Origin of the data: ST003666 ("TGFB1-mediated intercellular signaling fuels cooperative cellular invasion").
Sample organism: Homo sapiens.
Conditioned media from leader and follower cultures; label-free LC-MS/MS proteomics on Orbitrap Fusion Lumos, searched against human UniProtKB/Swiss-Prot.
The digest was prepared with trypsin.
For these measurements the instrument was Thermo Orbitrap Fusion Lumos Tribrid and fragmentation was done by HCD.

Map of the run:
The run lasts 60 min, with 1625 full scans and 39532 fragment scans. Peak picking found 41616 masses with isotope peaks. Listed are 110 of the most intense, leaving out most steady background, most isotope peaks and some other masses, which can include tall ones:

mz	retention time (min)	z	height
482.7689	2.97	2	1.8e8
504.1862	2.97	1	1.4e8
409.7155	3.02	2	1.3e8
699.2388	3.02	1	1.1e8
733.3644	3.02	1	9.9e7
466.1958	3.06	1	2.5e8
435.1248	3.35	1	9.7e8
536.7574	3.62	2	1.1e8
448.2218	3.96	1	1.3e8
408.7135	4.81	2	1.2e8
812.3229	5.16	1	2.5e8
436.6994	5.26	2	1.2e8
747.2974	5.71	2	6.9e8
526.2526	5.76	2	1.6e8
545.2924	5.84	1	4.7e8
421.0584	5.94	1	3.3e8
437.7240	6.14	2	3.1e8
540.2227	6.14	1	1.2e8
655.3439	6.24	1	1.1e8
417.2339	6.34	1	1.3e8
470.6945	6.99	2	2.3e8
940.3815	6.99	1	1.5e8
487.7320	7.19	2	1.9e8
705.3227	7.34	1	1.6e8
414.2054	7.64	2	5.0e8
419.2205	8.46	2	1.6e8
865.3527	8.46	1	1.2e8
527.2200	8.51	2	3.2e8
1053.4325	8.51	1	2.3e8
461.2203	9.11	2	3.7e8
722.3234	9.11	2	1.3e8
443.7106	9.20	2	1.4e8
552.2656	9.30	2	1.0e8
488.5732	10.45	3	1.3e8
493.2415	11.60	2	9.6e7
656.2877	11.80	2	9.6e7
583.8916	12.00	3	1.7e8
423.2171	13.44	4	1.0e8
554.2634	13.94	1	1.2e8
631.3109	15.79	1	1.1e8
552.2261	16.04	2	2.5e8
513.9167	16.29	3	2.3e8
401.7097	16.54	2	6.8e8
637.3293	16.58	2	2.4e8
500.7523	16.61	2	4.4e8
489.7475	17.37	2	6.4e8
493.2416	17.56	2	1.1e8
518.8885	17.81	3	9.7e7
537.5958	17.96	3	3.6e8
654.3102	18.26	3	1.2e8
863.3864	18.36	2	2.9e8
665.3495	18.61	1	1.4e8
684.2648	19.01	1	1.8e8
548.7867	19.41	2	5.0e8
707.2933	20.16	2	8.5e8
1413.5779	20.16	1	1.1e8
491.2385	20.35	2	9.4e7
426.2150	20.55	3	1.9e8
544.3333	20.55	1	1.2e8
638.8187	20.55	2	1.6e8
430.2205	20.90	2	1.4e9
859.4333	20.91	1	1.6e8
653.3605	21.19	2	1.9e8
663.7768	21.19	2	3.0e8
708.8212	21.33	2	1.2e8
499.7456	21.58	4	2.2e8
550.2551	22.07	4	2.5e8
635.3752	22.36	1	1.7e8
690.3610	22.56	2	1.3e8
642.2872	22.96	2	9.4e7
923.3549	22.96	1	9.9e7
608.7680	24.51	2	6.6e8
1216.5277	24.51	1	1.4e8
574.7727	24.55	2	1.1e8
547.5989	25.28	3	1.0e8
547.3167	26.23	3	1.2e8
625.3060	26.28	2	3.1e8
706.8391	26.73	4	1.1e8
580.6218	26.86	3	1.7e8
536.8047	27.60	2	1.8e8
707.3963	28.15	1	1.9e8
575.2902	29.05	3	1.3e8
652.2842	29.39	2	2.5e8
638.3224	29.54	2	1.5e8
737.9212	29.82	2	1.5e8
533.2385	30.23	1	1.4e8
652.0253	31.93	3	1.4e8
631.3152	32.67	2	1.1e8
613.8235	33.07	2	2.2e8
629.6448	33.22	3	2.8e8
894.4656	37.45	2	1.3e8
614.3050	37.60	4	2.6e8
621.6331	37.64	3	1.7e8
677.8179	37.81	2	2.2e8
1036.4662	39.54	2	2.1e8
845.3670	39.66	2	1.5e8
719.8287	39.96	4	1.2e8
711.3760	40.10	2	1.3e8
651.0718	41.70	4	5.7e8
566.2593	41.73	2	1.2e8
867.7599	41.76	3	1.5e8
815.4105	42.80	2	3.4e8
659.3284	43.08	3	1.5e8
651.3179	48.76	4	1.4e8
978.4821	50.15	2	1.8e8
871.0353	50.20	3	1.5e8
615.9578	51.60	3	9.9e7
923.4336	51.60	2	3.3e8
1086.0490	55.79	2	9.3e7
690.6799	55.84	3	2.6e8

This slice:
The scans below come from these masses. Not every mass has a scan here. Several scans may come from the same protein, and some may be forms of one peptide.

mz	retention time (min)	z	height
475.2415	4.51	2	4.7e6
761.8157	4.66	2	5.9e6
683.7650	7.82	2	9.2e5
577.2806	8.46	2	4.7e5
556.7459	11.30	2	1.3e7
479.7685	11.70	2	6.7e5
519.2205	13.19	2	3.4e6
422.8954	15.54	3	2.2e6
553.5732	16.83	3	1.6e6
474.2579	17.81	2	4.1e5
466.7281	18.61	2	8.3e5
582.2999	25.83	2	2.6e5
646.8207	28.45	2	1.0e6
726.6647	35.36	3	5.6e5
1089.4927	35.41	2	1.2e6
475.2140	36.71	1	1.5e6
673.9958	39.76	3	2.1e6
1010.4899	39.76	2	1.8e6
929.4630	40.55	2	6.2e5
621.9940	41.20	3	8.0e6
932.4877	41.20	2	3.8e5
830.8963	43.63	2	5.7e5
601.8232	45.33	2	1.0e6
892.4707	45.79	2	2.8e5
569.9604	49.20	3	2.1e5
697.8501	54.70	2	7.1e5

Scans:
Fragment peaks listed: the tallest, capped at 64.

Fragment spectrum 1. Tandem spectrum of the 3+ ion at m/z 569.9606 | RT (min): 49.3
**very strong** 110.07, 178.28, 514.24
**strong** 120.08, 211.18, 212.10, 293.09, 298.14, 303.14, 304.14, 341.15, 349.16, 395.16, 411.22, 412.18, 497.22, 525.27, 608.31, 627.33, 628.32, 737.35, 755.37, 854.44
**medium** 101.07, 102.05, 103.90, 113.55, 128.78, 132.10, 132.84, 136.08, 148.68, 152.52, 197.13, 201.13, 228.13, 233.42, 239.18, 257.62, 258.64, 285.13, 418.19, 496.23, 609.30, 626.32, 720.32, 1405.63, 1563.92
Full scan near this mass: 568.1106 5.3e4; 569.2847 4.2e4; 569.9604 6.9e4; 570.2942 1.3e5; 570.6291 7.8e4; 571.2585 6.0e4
Proposed peptides:
#1 NPEAITEVVQLPNHF, 99%
Labelled peaks:
- 101.07: Q immonium
- 102.05: E immonium
- 110.07: H immonium
- 120.08: F immonium
- 212.10: b2
- 228.13: internal-VQ
- 257.62: y4^2
- 285.13: y2-H2O
- 298.14: internal-PEA
- 303.14: y2
- 341.15: b3
- 349.16: internal-PNH
- 395.16: b4-NH3
- 411.22: internal-PEAI
- 412.18: b4
- 496.23: y4-H2O
- 497.22: y4-NH3
- 514.24: y4
- 525.27: b5
- 608.31: b6-H2O
- 609.30: b6-NH3
- 626.32: b6
- 627.33: y5
- 737.35: b7-H2O
- 755.37: b7
- 854.44: b8

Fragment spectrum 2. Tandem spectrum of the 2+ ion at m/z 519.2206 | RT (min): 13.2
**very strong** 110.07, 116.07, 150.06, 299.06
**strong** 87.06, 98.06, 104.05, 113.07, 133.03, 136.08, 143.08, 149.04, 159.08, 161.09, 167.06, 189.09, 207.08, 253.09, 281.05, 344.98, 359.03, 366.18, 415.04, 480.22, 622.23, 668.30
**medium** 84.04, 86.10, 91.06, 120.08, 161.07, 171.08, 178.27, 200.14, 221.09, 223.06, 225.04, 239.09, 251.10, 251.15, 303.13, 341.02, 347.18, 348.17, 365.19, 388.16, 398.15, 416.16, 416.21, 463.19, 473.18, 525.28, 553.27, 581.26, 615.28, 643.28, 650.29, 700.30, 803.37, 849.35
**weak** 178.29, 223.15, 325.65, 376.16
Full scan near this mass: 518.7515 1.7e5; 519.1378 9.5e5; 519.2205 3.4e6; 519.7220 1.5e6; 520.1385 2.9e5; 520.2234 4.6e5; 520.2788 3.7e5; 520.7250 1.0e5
Proposed peptides:
#1 STNLHDYGM, 99%
Labelled peaks:
- 86.10: L/I immonium
- 87.06: N immonium
- 104.05: M immonium
- 110.07: H immonium
- 136.08: Y immonium
- 150.06: y1
- 161.09: a2
- 171.08: b2-H2O
- 189.09: b2
- 207.08: y2
- 303.13: b3
- 325.65: b6-H2O^2
- 365.19: internal-NLH
- 366.18: internal-LHD
- 416.16: internal-HDY
- 416.21: b4
- 473.18: internal-HDYG
- 480.22: internal-NLHD
- 525.28: a5
- 553.27: b5
- 622.23: y5
- 650.29: b6-H2O
- 668.30: b6
- 849.35: y7

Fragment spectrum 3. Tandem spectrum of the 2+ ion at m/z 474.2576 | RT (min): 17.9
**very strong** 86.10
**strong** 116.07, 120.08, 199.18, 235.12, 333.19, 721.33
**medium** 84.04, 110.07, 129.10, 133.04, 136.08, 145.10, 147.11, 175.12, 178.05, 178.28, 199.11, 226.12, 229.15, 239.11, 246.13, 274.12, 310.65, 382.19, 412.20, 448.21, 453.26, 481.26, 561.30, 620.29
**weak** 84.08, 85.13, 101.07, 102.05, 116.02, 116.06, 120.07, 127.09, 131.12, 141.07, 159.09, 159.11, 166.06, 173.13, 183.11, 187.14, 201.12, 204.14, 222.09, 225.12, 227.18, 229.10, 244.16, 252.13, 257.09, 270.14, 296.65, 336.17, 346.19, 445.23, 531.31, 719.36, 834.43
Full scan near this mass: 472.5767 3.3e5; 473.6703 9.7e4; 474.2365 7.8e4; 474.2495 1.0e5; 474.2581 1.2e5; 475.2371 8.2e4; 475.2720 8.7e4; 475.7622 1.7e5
Proposed peptides:
#1 THPHFVIP, 90%
Labelled peaks:
- 86.10: L/I immonium
- 110.07: H immonium
- 116.07: y1
- 120.08: F immonium
- 229.15: y2
- 239.11: b2
- 310.65: b5^2
- 336.17: b3
- 382.19: internal-PHF
- 481.26: internal-PHFV
- 620.29: b5
- 719.36: b6

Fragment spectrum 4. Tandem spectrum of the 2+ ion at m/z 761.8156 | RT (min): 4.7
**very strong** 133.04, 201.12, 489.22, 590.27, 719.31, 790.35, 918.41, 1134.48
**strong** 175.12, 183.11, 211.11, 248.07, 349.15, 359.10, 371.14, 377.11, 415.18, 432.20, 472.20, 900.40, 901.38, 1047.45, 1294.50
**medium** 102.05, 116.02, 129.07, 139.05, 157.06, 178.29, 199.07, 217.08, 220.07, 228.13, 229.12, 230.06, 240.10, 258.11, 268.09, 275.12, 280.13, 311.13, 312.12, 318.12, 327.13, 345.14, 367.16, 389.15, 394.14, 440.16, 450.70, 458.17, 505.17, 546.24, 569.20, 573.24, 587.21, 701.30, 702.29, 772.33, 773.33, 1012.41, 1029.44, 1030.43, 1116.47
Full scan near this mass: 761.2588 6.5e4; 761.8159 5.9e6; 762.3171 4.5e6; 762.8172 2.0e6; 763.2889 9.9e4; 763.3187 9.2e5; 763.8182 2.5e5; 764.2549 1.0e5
Proposed peptides:
#1 EVC(cam)SEQAETGPC(cam)R, 99%
Labelled peaks:
- 102.05: a1
- 133.04: C(cam) immonium
- 175.12: y1
- 199.07: internal-SE-H2O
- 201.12: a2
- 211.11: b2-H2O
- 217.08: internal-SE
- 220.07: internal-C(cam)S-CO
- 229.12: b2
- 230.06: internal-C(cam)S-H2O
- 248.07: internal-C(cam)S
- 318.12: y2-NH3
- 327.13: internal-SEQ-H2O
- 345.14: internal-SEQ
- 359.10: internal-C(cam)SE-H2O
- 371.14: b3-H2O
- 377.11: internal-C(cam)SE
- 389.15: b3
- 415.18: y3-NH3
- 432.20: y3
- 450.70: y8-H2O^2
- 458.17: b4-H2O
- 472.20: y4-NH3
- 489.22: y4
- 505.17: internal-C(cam)SEQ
- 573.24: y5-NH3
- 587.21: b5-H2O
- 590.27: y5
- 701.30: y6-H2O
- 702.29: y6-NH3
- 719.31: y6
- 772.33: y7-H2O
- 773.33: y7-NH3
- 790.35: y7
- 900.40: y8-H2O
- 901.38: y8-NH3
- 918.41: y8
- 1029.44: y9-H2O
- 1030.43: y9-NH3
- 1047.45: y9
- 1116.47: y10-H2O
- 1134.48: y10
- 1294.50: y11

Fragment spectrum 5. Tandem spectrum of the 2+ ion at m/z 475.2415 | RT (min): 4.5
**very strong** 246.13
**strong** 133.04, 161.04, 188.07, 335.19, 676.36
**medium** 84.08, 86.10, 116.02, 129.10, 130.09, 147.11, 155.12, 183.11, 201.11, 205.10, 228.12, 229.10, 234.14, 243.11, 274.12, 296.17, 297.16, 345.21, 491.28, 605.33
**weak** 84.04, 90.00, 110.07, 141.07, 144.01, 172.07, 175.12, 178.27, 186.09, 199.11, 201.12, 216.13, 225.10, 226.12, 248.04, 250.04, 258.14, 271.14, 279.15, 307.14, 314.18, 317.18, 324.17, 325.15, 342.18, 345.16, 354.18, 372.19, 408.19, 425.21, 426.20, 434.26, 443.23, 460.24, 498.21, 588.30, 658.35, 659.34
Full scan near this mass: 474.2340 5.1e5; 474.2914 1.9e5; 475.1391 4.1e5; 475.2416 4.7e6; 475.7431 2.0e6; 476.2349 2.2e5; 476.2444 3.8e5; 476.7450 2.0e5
Proposed peptides:
#1 C(cam)IANGVTSK, 99%
Labelled peaks:
- 84.08: K-NH3 immonium
- 86.10: L/I immonium
- 129.10: y1-H2O
- 130.09: y1-NH3
- 133.04: a1
- 147.11: y1
- 172.07: internal-NG
- 183.11: internal-VT-H2O
- 186.09: internal-AN
- 201.12: internal-VT
- 216.13: y2-H2O
- 234.14: y2
- 243.11: internal-ANG
- 246.13: a2
- 258.14: internal-GVT
- 271.14: internal-NGV
- 274.12: b2
- 317.18: y3-H2O
- 335.19: y3
- 342.18: internal-ANGV
- 345.16: b3
- 372.19: internal-NGVT
- 434.26: y4
- 491.28: y5
- 498.21: b5-H2O
- 588.30: y6-NH3
- 605.33: y6
- 658.35: y7-H2O
- 659.34: y7-NH3
- 676.36: y7

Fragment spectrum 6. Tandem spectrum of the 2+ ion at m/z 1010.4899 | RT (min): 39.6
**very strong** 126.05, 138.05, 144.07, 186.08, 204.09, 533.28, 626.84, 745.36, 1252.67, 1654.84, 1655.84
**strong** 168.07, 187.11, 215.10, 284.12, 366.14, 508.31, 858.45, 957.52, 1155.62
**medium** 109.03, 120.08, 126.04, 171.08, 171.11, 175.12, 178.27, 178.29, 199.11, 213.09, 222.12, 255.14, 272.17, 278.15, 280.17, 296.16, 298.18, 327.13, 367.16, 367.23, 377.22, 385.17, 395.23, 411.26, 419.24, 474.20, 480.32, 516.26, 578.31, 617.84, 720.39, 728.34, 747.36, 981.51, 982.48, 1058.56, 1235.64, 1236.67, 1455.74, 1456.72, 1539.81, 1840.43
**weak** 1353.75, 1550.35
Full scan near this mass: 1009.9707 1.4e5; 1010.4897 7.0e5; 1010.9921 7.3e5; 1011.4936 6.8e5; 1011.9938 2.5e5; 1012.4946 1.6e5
Proposed peptides:
#1 DVSTPPTVLPDNFPR + O-linked sugar of composition HexNAc1Hex1 (+365.132 Da) (site open), 90%
Labelled peaks:
- 120.08: F immonium
- 138.05: HexNAc fragment
- 144.07: HexNAc fragment
- 168.07: HexNAc-2H2O
- 171.11: internal-TP-CO
- 175.12: y1
- 186.08: HexNAc-H2O
- 187.11: a2
- 199.11: internal-TP
- 204.09: HexNAc
- 213.09: internal-PD
- 215.10: b2
- 255.14: y2-NH3
- 272.17: y2
- 278.15: internal-TPP-H2O
- 280.17: internal-PTV-H2O
- 284.12: b3-H2O
- 296.16: internal-TPP
- 298.18: internal-PTV
- 327.13: internal-PDN
- 366.14: HexHexNAc
- 385.17: b4-H2O
- 395.23: internal-PPTV
- 411.26: internal-PTVL
- 419.24: y3
- 474.20: internal-PDNF
- 508.31: internal-PPTVL
- 516.26: y4-NH3
- 533.28: y4
- 578.31: y10^2
- 617.84: y11-H2O^2
- 626.84: y11^2
- 728.34: y6-NH3
- 745.36: y6
- 858.45: y7
- 957.52: y8
- 1058.56: y9
- 1155.62: y10
- 1235.64: y11-NH3
- 1252.67: y11
- 1539.81: y14
- 1654.84: Y0
- 1655.84: Y0+i

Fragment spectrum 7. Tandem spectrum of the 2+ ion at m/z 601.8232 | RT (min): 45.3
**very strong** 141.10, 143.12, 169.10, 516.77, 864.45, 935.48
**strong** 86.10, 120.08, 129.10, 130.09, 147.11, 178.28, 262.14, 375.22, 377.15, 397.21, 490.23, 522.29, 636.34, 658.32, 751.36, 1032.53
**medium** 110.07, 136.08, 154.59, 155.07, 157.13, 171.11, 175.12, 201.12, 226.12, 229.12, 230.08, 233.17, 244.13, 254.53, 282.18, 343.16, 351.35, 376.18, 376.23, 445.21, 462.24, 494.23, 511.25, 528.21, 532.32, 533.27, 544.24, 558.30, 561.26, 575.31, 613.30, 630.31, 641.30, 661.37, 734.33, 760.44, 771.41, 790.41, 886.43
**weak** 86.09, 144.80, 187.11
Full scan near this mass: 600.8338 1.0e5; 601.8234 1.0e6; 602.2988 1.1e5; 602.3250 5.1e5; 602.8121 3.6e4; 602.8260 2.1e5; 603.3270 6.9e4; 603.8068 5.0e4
Proposed peptides:
#1 GIPALDNFLDK, 99%
Labelled peaks:
- 86.10: L/I immonium
- 120.08: F immonium
- 129.10: y1-H2O
- 130.09: y1-NH3
- 141.10: internal-PA-CO
- 143.12: a2
- 147.11: y1
- 169.10: internal-PA
- 171.11: b2
- 201.12: internal-LD-CO
- 229.12: internal-LD
- 230.08: internal-DN
- 244.13: y2-H2O
- 262.14: y2
- 282.18: internal-IPA
- 343.16: internal-LDN
- 375.22: y3
- 376.18: y6^2
- 377.15: internal-DNF
- 397.21: internal-PALD
- 490.23: internal-LDNF
- 511.25: internal-PALDN
- 516.77: y9^2
- 522.29: y4
- 636.34: y5
- 658.32: internal-PALDNF
- 734.33: y6-NH3
- 751.36: y6
- 864.45: y7
- 935.48: y8
- 1032.53: y9

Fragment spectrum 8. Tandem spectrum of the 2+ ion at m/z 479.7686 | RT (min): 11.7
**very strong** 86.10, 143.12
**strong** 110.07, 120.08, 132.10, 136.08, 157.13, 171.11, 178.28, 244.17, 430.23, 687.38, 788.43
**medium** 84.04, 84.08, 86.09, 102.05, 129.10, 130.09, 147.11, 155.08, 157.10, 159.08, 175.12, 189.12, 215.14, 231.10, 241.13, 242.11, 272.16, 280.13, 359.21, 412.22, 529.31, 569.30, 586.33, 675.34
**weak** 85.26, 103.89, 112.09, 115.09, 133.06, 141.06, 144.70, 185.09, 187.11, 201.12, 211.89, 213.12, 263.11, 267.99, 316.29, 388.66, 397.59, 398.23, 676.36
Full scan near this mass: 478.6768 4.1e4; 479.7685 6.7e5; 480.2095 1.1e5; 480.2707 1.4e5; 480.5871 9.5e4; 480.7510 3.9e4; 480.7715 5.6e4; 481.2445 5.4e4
Proposed peptides:
#1 GLTTRPGSGL, 99%
Labelled peaks:
- 86.10: L/I immonium
- 112.09: R-NH3 immonium
- 132.10: y1
- 143.12: a2
- 155.08: internal-PG
- 171.11: b2
- 189.12: y2
- 215.14: internal-LT
- 242.11: internal-PGS
- 244.17: a3
- 272.16: b3
- 359.21: internal-TTR
- 412.22: y5-H2O
- 430.23: y5
- 529.31: b5
- 569.30: y6-NH3
- 586.33: y6
- 687.38: y7
- 788.43: y8

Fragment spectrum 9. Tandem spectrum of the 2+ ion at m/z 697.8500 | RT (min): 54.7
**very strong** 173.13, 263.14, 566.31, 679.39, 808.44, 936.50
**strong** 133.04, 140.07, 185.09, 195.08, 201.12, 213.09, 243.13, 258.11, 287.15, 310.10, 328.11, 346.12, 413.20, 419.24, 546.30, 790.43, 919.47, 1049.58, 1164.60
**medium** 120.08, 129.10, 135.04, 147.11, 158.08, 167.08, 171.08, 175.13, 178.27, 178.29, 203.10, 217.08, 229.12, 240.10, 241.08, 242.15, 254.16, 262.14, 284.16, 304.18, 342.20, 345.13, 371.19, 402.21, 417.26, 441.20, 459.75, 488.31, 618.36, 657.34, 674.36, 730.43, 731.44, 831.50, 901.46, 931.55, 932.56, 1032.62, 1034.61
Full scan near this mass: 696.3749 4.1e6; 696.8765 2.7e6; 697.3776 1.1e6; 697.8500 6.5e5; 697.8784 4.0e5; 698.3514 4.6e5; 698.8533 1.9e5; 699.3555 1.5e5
Proposed peptides:
#1 ETDLQELFRPF, 99%
Labelled peaks:
- 120.08: F immonium
- 201.12: internal-DL-CO
- 203.10: a2
- 213.09: b2-H2O
- 217.08: internal-TD
- 229.12: internal-DL
- 240.10: internal-QE-H2O
- 242.15: internal-LQ
- 243.13: internal-EL
- 254.16: internal-RP
- 258.11: internal-QE
- 263.14: y2
- 304.18: internal-FR
- 328.11: b3-H2O
- 346.12: b3
- 371.19: internal-LQE
- 402.21: y3-NH3
- 417.26: internal-LFR
- 419.24: y3
- 441.20: b4-H2O
- 459.75: y7-H2O^2
- 546.30: internal-ELFR
- 566.31: y4
- 679.39: y5
- 790.43: y6-H2O
- 808.44: y6
- 919.47: y7-NH3
- 936.50: y7
- 1049.58: y8
- 1164.60: y9

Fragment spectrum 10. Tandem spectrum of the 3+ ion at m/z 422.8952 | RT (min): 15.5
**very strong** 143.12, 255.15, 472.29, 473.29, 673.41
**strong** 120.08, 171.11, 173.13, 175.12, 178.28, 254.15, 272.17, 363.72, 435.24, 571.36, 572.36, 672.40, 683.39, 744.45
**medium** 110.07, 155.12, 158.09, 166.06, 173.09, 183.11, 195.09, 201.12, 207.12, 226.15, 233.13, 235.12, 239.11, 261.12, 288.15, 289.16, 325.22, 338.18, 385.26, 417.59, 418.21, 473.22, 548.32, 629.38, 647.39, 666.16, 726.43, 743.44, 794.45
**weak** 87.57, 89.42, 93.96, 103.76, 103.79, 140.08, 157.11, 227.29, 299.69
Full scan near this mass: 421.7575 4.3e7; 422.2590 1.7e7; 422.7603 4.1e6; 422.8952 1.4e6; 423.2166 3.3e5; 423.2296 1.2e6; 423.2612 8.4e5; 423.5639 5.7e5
Against scan 3, this peptide measures about 319.16 Da heavier. The peaks in common include scan 3's b2. Shifted by that mass: scan 3's y1 to 435.24 (y3 here), y2 to 548.32 (y4 here).
Proposed peptides:
#1 THPHFVIPYR, 90%
Labelled peaks:
- 110.07: H immonium
- 120.08: F immonium
- 158.09: y1-NH3
- 175.12: y1
- 239.11: b2
- 338.18: y2
- 418.21: y3-NH3
- 435.24: y3
- 473.22: b4
- 548.32: y4
- 647.39: y5
- 794.45: y6

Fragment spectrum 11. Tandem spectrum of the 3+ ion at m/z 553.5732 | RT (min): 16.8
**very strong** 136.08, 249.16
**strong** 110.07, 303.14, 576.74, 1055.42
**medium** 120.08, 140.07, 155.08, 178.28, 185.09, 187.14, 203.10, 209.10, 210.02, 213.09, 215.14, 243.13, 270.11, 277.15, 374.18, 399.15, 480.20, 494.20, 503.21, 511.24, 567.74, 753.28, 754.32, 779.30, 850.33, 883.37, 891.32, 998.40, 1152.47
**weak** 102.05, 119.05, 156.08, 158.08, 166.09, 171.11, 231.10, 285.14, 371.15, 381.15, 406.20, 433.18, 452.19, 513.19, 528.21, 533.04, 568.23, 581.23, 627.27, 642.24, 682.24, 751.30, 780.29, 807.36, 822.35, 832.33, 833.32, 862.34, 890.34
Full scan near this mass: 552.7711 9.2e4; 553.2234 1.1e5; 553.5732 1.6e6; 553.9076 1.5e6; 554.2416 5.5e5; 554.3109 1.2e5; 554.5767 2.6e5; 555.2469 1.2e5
Proposed peptides:
#1 YLETPGDENEHAHF, 99%
Labelled peaks:
- 102.05: E immonium
- 110.07: H immonium
- 120.08: F immonium
- 136.08: Y immonium
- 155.08: internal-PG
- 166.09: y1
- 203.10: internal-ET-CO
- 209.10: internal-HA
- 213.09: internal-ET-H2O
- 215.14: internal-LE-CO
- 231.10: internal-ET
- 243.13: internal-LE
- 249.16: a2
- 270.11: internal-PGD
- 277.15: b2
- 285.14: y2-H2O
- 303.14: y2
- 371.15: internal-TPGD
- 374.18: y3
- 399.15: internal-PGDE
- 406.20: b3
- 433.18: y7-H2O^2
- 452.19: internal-NEHA
- 511.24: y4
- 513.19: internal-PGDEN
- 528.21: y9^2
- 567.74: y10-H2O^2
- 568.23: y10-NH3^2
- 576.74: y10^2
- 627.27: y11^2
- 642.24: internal-PGDENE
- 754.32: y6
- 883.37: y7
- 998.40: y8
- 1055.42: y9
- 1152.47: y10

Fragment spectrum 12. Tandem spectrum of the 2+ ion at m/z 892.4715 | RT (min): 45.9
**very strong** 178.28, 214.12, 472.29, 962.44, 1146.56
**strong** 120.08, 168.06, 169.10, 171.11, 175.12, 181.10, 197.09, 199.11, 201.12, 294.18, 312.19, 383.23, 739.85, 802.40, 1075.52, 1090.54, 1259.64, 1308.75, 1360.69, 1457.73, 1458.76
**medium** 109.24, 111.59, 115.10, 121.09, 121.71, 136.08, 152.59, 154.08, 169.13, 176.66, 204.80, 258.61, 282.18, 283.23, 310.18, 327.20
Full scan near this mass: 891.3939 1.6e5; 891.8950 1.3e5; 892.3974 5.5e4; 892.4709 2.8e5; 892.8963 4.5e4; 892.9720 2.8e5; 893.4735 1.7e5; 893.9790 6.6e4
Proposed peptides:
#1 VNLPTIALC(cam)NTDSPLR, 99%
Labelled peaks:
- 171.11: internal-PT-CO
- 175.12: y1
- 181.10: internal-PT-H2O
- 197.09: b2-NH3
- 199.11: internal-PT
- 214.12: b2
- 294.18: internal-LPT-H2O
- 310.18: b3-NH3
- 312.19: internal-LPT
- 327.20: b3
- 383.23: internal-PTIA
- 472.29: y4
- 802.40: y7
- 962.44: y8
- 1075.52: y9
- 1146.56: y10
- 1259.64: y11
- 1360.69: y12
- 1457.73: y13

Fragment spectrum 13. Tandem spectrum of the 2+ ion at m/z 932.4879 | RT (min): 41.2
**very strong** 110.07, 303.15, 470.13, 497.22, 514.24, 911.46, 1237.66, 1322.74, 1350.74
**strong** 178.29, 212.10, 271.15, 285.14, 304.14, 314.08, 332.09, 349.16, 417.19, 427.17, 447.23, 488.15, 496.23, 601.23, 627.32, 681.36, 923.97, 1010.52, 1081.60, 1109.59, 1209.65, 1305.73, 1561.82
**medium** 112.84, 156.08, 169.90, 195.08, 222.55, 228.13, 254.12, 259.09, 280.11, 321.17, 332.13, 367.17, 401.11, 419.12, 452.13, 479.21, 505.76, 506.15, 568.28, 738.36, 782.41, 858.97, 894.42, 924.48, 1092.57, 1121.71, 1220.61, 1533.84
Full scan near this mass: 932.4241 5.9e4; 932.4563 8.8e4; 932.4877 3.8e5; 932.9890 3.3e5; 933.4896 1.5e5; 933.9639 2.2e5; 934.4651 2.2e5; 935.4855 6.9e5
Against scan 1, this peptide measures about 156.10 Da heavier. Recurring here: scan 1's y2, y4 and y5. Moved by the same mass: that scan's b4 to 568.28 (b5 here), b5 to 681.36 (b6 here), b6 to 782.41 (b7 here), b7 to 911.46 (b8 here), b8 to 1010.52 (b9 here).
Proposed peptides:
#1 RNPEAITEVVQLPNHF, 99%
Labelled peaks:
- 110.07: H immonium
- 212.10: internal-NP
- 228.13: internal-VQ
- 254.12: b2-NH3
- 271.15: b2
- 285.14: y2-H2O
- 303.15: y2
- 349.16: internal-PNH
- 417.19: y3
- 447.23: b8-H2O^2
- 496.23: y4-H2O
- 497.22: y4-NH3
- 505.76: b9^2
- 514.24: y4
- 568.28: b5
- 627.32: y5
- 681.36: b6
- 738.36: y6-NH3
- 782.41: b7
- 911.46: b8
- 923.97: precursor-NH3^2
- 1010.52: b9
- 1081.60: a10
- 1092.57: b10-NH3
- 1109.59: b10
- 1209.65: a11
- 1220.61: b11-NH3
- 1237.66: b11
- 1322.74: a12
- 1350.74: b12
- 1533.84: a14
- 1561.82: b14

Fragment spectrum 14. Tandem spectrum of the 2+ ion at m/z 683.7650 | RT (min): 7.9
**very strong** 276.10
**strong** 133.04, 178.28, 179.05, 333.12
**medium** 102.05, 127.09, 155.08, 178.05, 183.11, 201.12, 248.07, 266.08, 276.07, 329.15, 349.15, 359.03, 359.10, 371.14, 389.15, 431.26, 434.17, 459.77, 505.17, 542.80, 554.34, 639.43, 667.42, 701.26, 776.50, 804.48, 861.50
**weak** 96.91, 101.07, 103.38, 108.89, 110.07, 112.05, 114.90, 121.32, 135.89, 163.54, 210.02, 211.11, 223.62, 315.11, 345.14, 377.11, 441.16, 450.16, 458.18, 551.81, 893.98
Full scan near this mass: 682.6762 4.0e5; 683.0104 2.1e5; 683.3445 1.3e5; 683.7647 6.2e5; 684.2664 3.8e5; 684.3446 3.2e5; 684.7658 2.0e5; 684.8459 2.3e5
Compared with scan 4, this peptide measures about 156.10 Da lighter. Shared peaks include scan 4's b3. Shifted by that mass: scan 4's y3 to 276.10 (y2 here), y4 to 333.12 (y3 here), y5 to 434.17 (y4 here).
Proposed peptides:
#1 EVC(cam)SEQAETGPC(cam), 85%
Labelled peaks:
- 101.07: Q immonium
- 102.05: a1
- 127.09: internal-GP-CO
- 133.04: C(cam) immonium
- 155.08: internal-GP
- 179.05: y1
- 201.12: a2
- 211.11: b2-H2O
- 248.07: internal-C(cam)S
- 276.10: y2
- 315.11: y3-H2O
- 329.15: internal-EQA
- 333.12: y3
- 345.14: internal-SEQ
- 359.10: internal-C(cam)SE-H2O
- 371.14: b3-H2O
- 377.11: internal-C(cam)SE
- 389.15: b3
- 434.17: y4
- 505.17: internal-C(cam)SEQ

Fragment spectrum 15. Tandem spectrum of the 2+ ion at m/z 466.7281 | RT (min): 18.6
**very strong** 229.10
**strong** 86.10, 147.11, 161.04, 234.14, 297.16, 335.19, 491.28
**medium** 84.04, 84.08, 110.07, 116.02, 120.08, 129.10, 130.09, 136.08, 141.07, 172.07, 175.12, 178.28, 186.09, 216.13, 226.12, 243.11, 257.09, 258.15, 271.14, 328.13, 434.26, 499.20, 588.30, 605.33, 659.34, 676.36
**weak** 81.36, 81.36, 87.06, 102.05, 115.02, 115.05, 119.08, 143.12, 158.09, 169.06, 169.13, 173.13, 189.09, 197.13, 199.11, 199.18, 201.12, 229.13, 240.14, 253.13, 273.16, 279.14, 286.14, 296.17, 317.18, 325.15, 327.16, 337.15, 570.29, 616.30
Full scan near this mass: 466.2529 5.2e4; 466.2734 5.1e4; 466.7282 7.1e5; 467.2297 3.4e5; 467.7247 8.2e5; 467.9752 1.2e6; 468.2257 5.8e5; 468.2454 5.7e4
Compared with scan 5, the neutral mass is about 17.03 Da lighter. Recurring here: that scan's y1, y2, y3, y4, y5, y6 and y7. Shifted by that mass: scan 5's b2 to 257.09, b3 to 328.13.
Proposed peptides:
#1 C(pyrocam)IANGVTSK, 75%
Labelled peaks:
- 84.08: K-NH3 immonium
- 86.10: L/I immonium
- 87.06: N immonium
- 116.02: a1
- 129.10: y1-H2O
- 130.09: y1-NH3
- 147.11: y1
- 158.09: internal-AN-CO
- 172.07: internal-NG
- 173.13: internal-VT-CO
- 186.09: internal-AN
- 189.09: internal-TS
- 201.12: internal-VT
- 216.13: y2-H2O
- 229.10: a2
- 234.14: y2
- 240.14: internal-GVT-H2O
- 243.11: internal-ANG
- 257.09: b2
- 258.15: internal-GVT
- 271.14: internal-NGV
- 317.18: y3-H2O
- 328.13: b3
- 335.19: y3
- 434.26: y4
- 491.28: y5
- 499.20: b5
- 588.30: y6-NH3
- 605.33: y6
- 659.34: y7-NH3
- 676.36: y7

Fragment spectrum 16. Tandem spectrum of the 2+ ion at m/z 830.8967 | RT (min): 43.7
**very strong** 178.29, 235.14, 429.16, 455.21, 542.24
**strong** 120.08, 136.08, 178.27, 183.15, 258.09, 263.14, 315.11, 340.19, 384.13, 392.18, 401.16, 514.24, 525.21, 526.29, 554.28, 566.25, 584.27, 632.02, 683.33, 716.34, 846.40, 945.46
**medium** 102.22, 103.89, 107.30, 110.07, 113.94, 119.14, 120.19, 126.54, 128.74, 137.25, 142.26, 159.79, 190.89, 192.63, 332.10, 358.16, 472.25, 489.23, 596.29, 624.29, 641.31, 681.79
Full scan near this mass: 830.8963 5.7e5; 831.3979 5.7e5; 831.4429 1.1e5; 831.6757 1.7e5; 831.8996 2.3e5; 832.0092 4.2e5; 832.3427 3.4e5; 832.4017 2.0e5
Proposed peptides:
#1 YVEPIEDVPC(cam)GNIVG, 75%
Labelled peaks:
- 136.08: Y immonium
- 235.14: a2
- 263.14: b2
- 315.11: internal-PC(cam)G
- 332.10: internal-C(cam)GN
- 340.19: internal-EPI
- 392.18: b3
- 429.16: internal-PC(cam)GN
- 455.21: internal-PIED
- 489.23: b4
- 542.24: internal-PC(cam)GNI
- 554.28: internal-PIEDV
- 641.31: internal-PC(cam)GNIV
- 716.34: y7
- 846.40: b7
- 945.46: b8

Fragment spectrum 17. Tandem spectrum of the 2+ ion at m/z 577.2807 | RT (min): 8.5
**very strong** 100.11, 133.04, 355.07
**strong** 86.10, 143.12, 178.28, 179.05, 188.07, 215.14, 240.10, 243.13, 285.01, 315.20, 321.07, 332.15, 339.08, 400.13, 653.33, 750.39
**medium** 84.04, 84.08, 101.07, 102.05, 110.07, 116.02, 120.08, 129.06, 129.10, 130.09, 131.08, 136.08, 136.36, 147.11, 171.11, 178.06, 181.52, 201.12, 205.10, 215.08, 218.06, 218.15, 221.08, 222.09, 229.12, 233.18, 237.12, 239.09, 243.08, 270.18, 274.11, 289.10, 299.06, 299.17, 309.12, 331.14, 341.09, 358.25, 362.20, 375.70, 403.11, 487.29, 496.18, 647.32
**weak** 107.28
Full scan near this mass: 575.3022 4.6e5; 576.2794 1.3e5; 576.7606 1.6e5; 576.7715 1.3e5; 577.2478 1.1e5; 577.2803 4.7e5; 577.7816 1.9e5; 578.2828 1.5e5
Proposed peptides:
#1 LETYC(cam)ATPAK, 85%
Labelled peaks:
- 84.04: E-H2O immonium
- 84.08: K-NH3 immonium
- 86.10: L/I immonium
- 102.05: E immonium
- 129.10: y1-H2O
- 130.09: y1-NH3
- 133.04: C(cam) immonium
- 136.08: Y immonium
- 147.11: y1
- 201.12: y2-NH3
- 215.14: a2
- 218.15: y2
- 243.13: b2
- 315.20: y3
- 487.29: y5
- 647.32: y6

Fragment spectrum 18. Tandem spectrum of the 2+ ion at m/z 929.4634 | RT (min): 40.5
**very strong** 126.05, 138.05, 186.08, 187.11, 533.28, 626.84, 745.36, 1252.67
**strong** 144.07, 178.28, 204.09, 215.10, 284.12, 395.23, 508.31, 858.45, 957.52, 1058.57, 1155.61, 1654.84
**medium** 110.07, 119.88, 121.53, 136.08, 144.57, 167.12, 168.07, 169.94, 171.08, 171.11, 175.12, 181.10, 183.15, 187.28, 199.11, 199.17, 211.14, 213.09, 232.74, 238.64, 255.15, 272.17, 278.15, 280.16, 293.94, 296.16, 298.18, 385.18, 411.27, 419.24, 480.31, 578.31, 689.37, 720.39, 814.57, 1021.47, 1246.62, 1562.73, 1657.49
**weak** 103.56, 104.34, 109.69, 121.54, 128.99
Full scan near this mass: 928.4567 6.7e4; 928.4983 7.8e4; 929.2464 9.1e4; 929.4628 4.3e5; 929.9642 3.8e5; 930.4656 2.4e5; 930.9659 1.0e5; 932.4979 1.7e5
Proposed peptides:
#1 DVSTPPTVLPDNFPR, carrying O-linked sugar of composition HexNAc1 (+203.079 Da) at an undetermined site, 90%
Labelled peaks:
- 138.05: HexNAc fragment
- 144.07: HexNAc fragment
- 168.07: HexNAc-2H2O
- 171.11: internal-TP-CO
- 175.12: y1
- 181.10: internal-TP-H2O
- 183.15: internal-LP-CO
- 186.08: HexNAc-H2O
- 187.11: a2
- 199.11: internal-TP
- 204.09: HexNAc
- 211.14: internal-LP
- 213.09: internal-PD
- 215.10: b2
- 255.15: y2-NH3
- 272.17: y2
- 278.15: internal-TPP-H2O
- 280.16: internal-PTV-H2O
- 284.12: b3-H2O
- 296.16: internal-TPP
- 298.18: internal-PTV
- 385.18: b4-H2O
- 395.23: internal-PPTV
- 419.24: y3
- 508.31: internal-PPTVL
- 533.28: y4
- 578.31: y10^2
- 626.84: y11^2
- 745.36: y6
- 858.45: y7
- 957.52: y8
- 1058.57: y9
- 1155.61: y10
- 1252.67: y11
- 1654.84: Y0

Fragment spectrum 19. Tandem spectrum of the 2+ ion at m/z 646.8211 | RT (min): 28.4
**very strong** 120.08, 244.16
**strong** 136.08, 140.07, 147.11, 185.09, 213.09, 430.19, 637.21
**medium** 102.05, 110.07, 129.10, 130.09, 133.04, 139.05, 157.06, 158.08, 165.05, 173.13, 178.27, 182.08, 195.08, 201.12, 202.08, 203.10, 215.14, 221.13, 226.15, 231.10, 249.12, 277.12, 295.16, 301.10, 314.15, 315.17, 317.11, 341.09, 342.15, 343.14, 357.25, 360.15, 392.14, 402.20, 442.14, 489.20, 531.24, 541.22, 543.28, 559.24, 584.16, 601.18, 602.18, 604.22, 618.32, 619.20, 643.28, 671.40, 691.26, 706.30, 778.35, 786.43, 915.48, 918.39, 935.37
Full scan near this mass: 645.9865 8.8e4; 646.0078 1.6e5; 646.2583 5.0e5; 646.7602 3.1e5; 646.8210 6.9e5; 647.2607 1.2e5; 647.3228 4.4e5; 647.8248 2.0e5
Proposed peptides:
#1 ETFEDSNLIPK, 99%
Labelled peaks:
- 102.05: a1
- 120.08: F immonium
- 129.10: y1-H2O
- 130.09: y1-NH3
- 147.11: y1
- 202.08: internal-SN
- 203.10: a2
- 213.09: b2-H2O
- 221.13: internal-TF-CO
- 226.15: y2-H2O
- 231.10: b2
- 244.16: y2
- 249.12: internal-TF
- 277.12: internal-FE
- 315.17: internal-SNL
- 317.11: internal-DSN
- 357.25: y3
- 360.15: b3-H2O
- 392.14: internal-FED
- 430.19: internal-DSNL
- 489.20: b4-H2O
- 604.22: b5-H2O
- 671.40: y6
- 691.26: b6-H2O
- 786.43: y7
- 915.48: y8
- 918.39: b8-H2O

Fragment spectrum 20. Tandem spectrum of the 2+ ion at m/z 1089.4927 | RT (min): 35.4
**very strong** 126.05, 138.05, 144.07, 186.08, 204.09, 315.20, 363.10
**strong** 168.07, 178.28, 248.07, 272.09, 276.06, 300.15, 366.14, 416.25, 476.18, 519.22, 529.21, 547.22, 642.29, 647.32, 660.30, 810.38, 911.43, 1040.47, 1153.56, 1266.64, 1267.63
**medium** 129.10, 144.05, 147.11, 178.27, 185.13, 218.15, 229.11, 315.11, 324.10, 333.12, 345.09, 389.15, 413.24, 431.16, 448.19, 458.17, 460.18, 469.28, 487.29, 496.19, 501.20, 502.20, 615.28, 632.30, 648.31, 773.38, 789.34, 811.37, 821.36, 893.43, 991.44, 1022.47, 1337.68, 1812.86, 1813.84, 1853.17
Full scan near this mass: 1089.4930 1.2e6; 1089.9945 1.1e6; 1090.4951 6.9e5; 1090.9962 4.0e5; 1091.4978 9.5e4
Proposed peptides:
#1 SC(cam)DLALLETYC(cam)ATPAK with O-linked sugar of composition HexNAc1Hex1 (+365.132 Da) (unlocalised), 90%
Labelled peaks:
- 129.10: y1-H2O
- 138.05: HexNAc fragment
- 144.07: HexNAc fragment
- 147.11: y1
- 168.07: HexNAc-2H2O
- 185.13: internal-LA
- 186.08: HexNAc-H2O
- 204.09: HexNAc
- 218.15: y2
- 248.07: b2
- 276.06: internal-C(cam)D
- 300.15: internal-DLA
- 315.11: internal-C(cam)AT-H2O
- 315.20: y3
- 324.10: internal-YC(cam)
- 333.12: internal-C(cam)AT
- 345.09: b3-H2O
- 363.10: b3
- 366.14: HexHexNAc
- 389.15: internal-C(cam)DL
- 413.24: internal-DLAL
- 416.25: y4
- 448.19: a4
- 458.17: b4-H2O
- 460.18: internal-C(cam)DLA
- 469.28: y5-H2O
- 476.18: b4
- 487.29: y5
- 496.19: internal-TYC(cam)A
- 519.22: a5
- 529.21: b5-H2O
- 547.22: b5
- 632.30: a6
- 642.29: b6-H2O
- 647.32: y6
- 660.30: b6
- 773.38: b7
- 810.38: y7
- 911.43: y8
- 1040.47: y9
- 1153.56: y10
- 1266.64: y11
- 1337.68: y12
- 1812.86: Y0

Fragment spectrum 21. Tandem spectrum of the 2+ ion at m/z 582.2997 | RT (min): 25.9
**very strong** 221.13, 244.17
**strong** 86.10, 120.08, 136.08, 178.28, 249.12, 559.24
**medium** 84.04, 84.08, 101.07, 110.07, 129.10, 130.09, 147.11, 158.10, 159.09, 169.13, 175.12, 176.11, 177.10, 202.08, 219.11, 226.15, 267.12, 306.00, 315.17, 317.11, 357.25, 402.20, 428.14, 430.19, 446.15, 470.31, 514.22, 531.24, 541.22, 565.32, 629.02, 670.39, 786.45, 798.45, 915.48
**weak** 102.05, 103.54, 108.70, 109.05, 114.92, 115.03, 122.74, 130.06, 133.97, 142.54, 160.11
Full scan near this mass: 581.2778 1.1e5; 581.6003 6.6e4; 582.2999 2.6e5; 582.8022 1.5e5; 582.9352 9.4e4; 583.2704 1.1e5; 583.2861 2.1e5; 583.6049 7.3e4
Relative to scan 19, the neutral mass is about 129.04 Da lighter. The peaks in common include scan 19's y1, y2, y3, y7 and y8.
Proposed peptides:
#1 TFEDSNLIPK, 99%
Labelled peaks:
- 84.04: E-H2O immonium
- 84.08: K-NH3 immonium
- 86.10: L/I immonium
- 102.05: E immonium
- 120.08: F immonium
- 129.10: y1-H2O
- 130.09: y1-NH3
- 147.11: y1
- 221.13: a2
- 226.15: y2-H2O
- 244.17: y2
- 249.12: b2
- 315.17: internal-SNL
- 317.11: internal-DSN
- 357.25: y3
- 430.19: internal-DSNL
- 446.15: internal-EDSN
- 786.45: y7
- 915.48: y8

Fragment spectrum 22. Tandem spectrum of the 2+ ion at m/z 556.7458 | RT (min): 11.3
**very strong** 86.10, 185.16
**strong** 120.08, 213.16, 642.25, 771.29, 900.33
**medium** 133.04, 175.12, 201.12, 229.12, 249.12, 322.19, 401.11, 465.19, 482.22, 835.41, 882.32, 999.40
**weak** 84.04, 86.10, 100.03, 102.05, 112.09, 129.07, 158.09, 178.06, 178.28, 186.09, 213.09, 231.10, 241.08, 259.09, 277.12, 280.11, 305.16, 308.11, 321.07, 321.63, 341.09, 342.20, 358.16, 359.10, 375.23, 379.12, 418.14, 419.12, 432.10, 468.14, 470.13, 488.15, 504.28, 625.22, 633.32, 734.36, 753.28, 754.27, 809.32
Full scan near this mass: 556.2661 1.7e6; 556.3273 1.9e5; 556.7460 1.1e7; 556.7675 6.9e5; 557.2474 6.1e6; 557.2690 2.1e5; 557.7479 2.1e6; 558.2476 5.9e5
Proposed peptides:
#1 IVEEC(cam)C(cam)FR, 99%
Labelled peaks:
- 84.04: E-H2O immonium
- 86.10: L/I immonium
- 102.05: E immonium
- 112.09: R-NH3 immonium
- 120.08: F immonium
- 133.04: C(cam) immonium
- 158.09: y1-NH3
- 175.12: y1
- 185.16: a2
- 201.12: internal-VE-CO
- 213.16: b2
- 229.12: internal-VE
- 231.10: internal-EE-CO
- 241.08: internal-EE-H2O
- 259.09: internal-EE
- 280.11: internal-C(cam)F-CO
- 305.16: y2-NH3
- 308.11: internal-C(cam)F
- 321.07: internal-C(cam)C(cam)
- 321.63: y4^2
- 322.19: y2
- 342.20: b3
- 358.16: internal-VEE
- 401.11: internal-EEC(cam)-H2O
- 419.12: internal-EEC(cam)
- 465.19: y3-NH3
- 468.14: internal-C(cam)C(cam)F
- 482.22: y3
- 625.22: y4-NH3
- 642.25: y4
- 753.28: y5-H2O
- 754.27: y5-NH3
- 771.29: y5
- 882.32: y6-H2O
- 900.33: y6
- 999.40: y7

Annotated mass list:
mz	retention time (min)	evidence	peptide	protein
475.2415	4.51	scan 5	C(cam)IANGVTSK	STC1
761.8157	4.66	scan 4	EVC(cam)SEQAETGPC(cam)R	APP
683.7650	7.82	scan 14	EVC(cam)SEQAETGPC(cam)	APP
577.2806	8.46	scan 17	LETYC(cam)ATPAK	IGF2
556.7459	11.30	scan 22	IVEEC(cam)C(cam)FR	IGF2
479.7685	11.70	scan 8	GLTTRPGSGL	APP
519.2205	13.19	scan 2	STNLHDYGM	APP
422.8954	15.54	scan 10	THPHFVIPYR	APP
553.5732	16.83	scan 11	YLETPGDENEHAHF	APP
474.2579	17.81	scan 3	THPHFVIP	APP
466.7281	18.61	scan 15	C(pyrocam)IANGVTSK (uncertain)	STC1, if the peptide is right
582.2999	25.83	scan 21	TFEDSNLIPK	ASNS
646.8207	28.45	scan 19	ETFEDSNLIPK	ASNS
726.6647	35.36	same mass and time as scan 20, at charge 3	SC(cam)DLALLETYC(cam)ATPAK with O-linked sugar of composition HexNAc1Hex1 (+365.132 Da); the site is not settled	IGF2
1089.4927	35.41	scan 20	SC(cam)DLALLETYC(cam)ATPAK, carrying O-linked sugar of composition HexNAc1Hex1 (+365.132 Da) at an undetermined site	IGF2
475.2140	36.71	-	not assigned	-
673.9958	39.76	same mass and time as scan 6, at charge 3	DVSTPPTVLPDNFPR with O-linked sugar of composition HexNAc1Hex1 (+365.132 Da); the site is not settled	IGF2
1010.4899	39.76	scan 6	DVSTPPTVLPDNFPR with O-linked sugar of composition HexNAc1Hex1 (+365.132 Da) (unlocalised)	IGF2
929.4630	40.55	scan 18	DVSTPPTVLPDNFPR with O-linked sugar of composition HexNAc1 (+203.079 Da); the site is not settled	IGF2
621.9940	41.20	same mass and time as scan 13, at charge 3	RNPEAITEVVQLPNHF	STC1
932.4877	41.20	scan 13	RNPEAITEVVQLPNHF	STC1
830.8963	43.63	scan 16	YVEPIEDVPC(cam)GNIVG (uncertain)	EEF2, if the peptide is right
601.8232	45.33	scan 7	GIPALDNFLDK	EEF2
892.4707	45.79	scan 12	VNLPTIALC(cam)NTDSPLR	RPSA (or a close relative)
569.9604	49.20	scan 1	NPEAITEVVQLPNHF	STC1
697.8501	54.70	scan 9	ETDLQELFRPF	EIF3G

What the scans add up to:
- Scans 1, 5 and 13: 3 peptides of Stanniocalcin-1 (STC1, P52823). These scans cover residues 98-106 and 140-155 of its 247 residues. Scan 15 may belong here too.
- Scans 2, 3, 4, 8, 10, 11 and 14: 7 peptides of Amyloid-beta precursor protein (APP, P05067). These scans cover residues 107-116, 162-170, 289-301, 378-391 and 649-658 of its 770 residues.
- Scans 6, 17, 18, 20 and 22: 4 peptides of Insulin-like growth factor 2 (IGF2, P01344). These scans cover residues 66-89 and 93-107 of its 180 residues.
- Scans 19 and 21: 2 peptides of Asparagine synthetase [glutamine-hydrolyzing] (ASNS, P08243). These scans cover residues 450-460 of its 561 residues.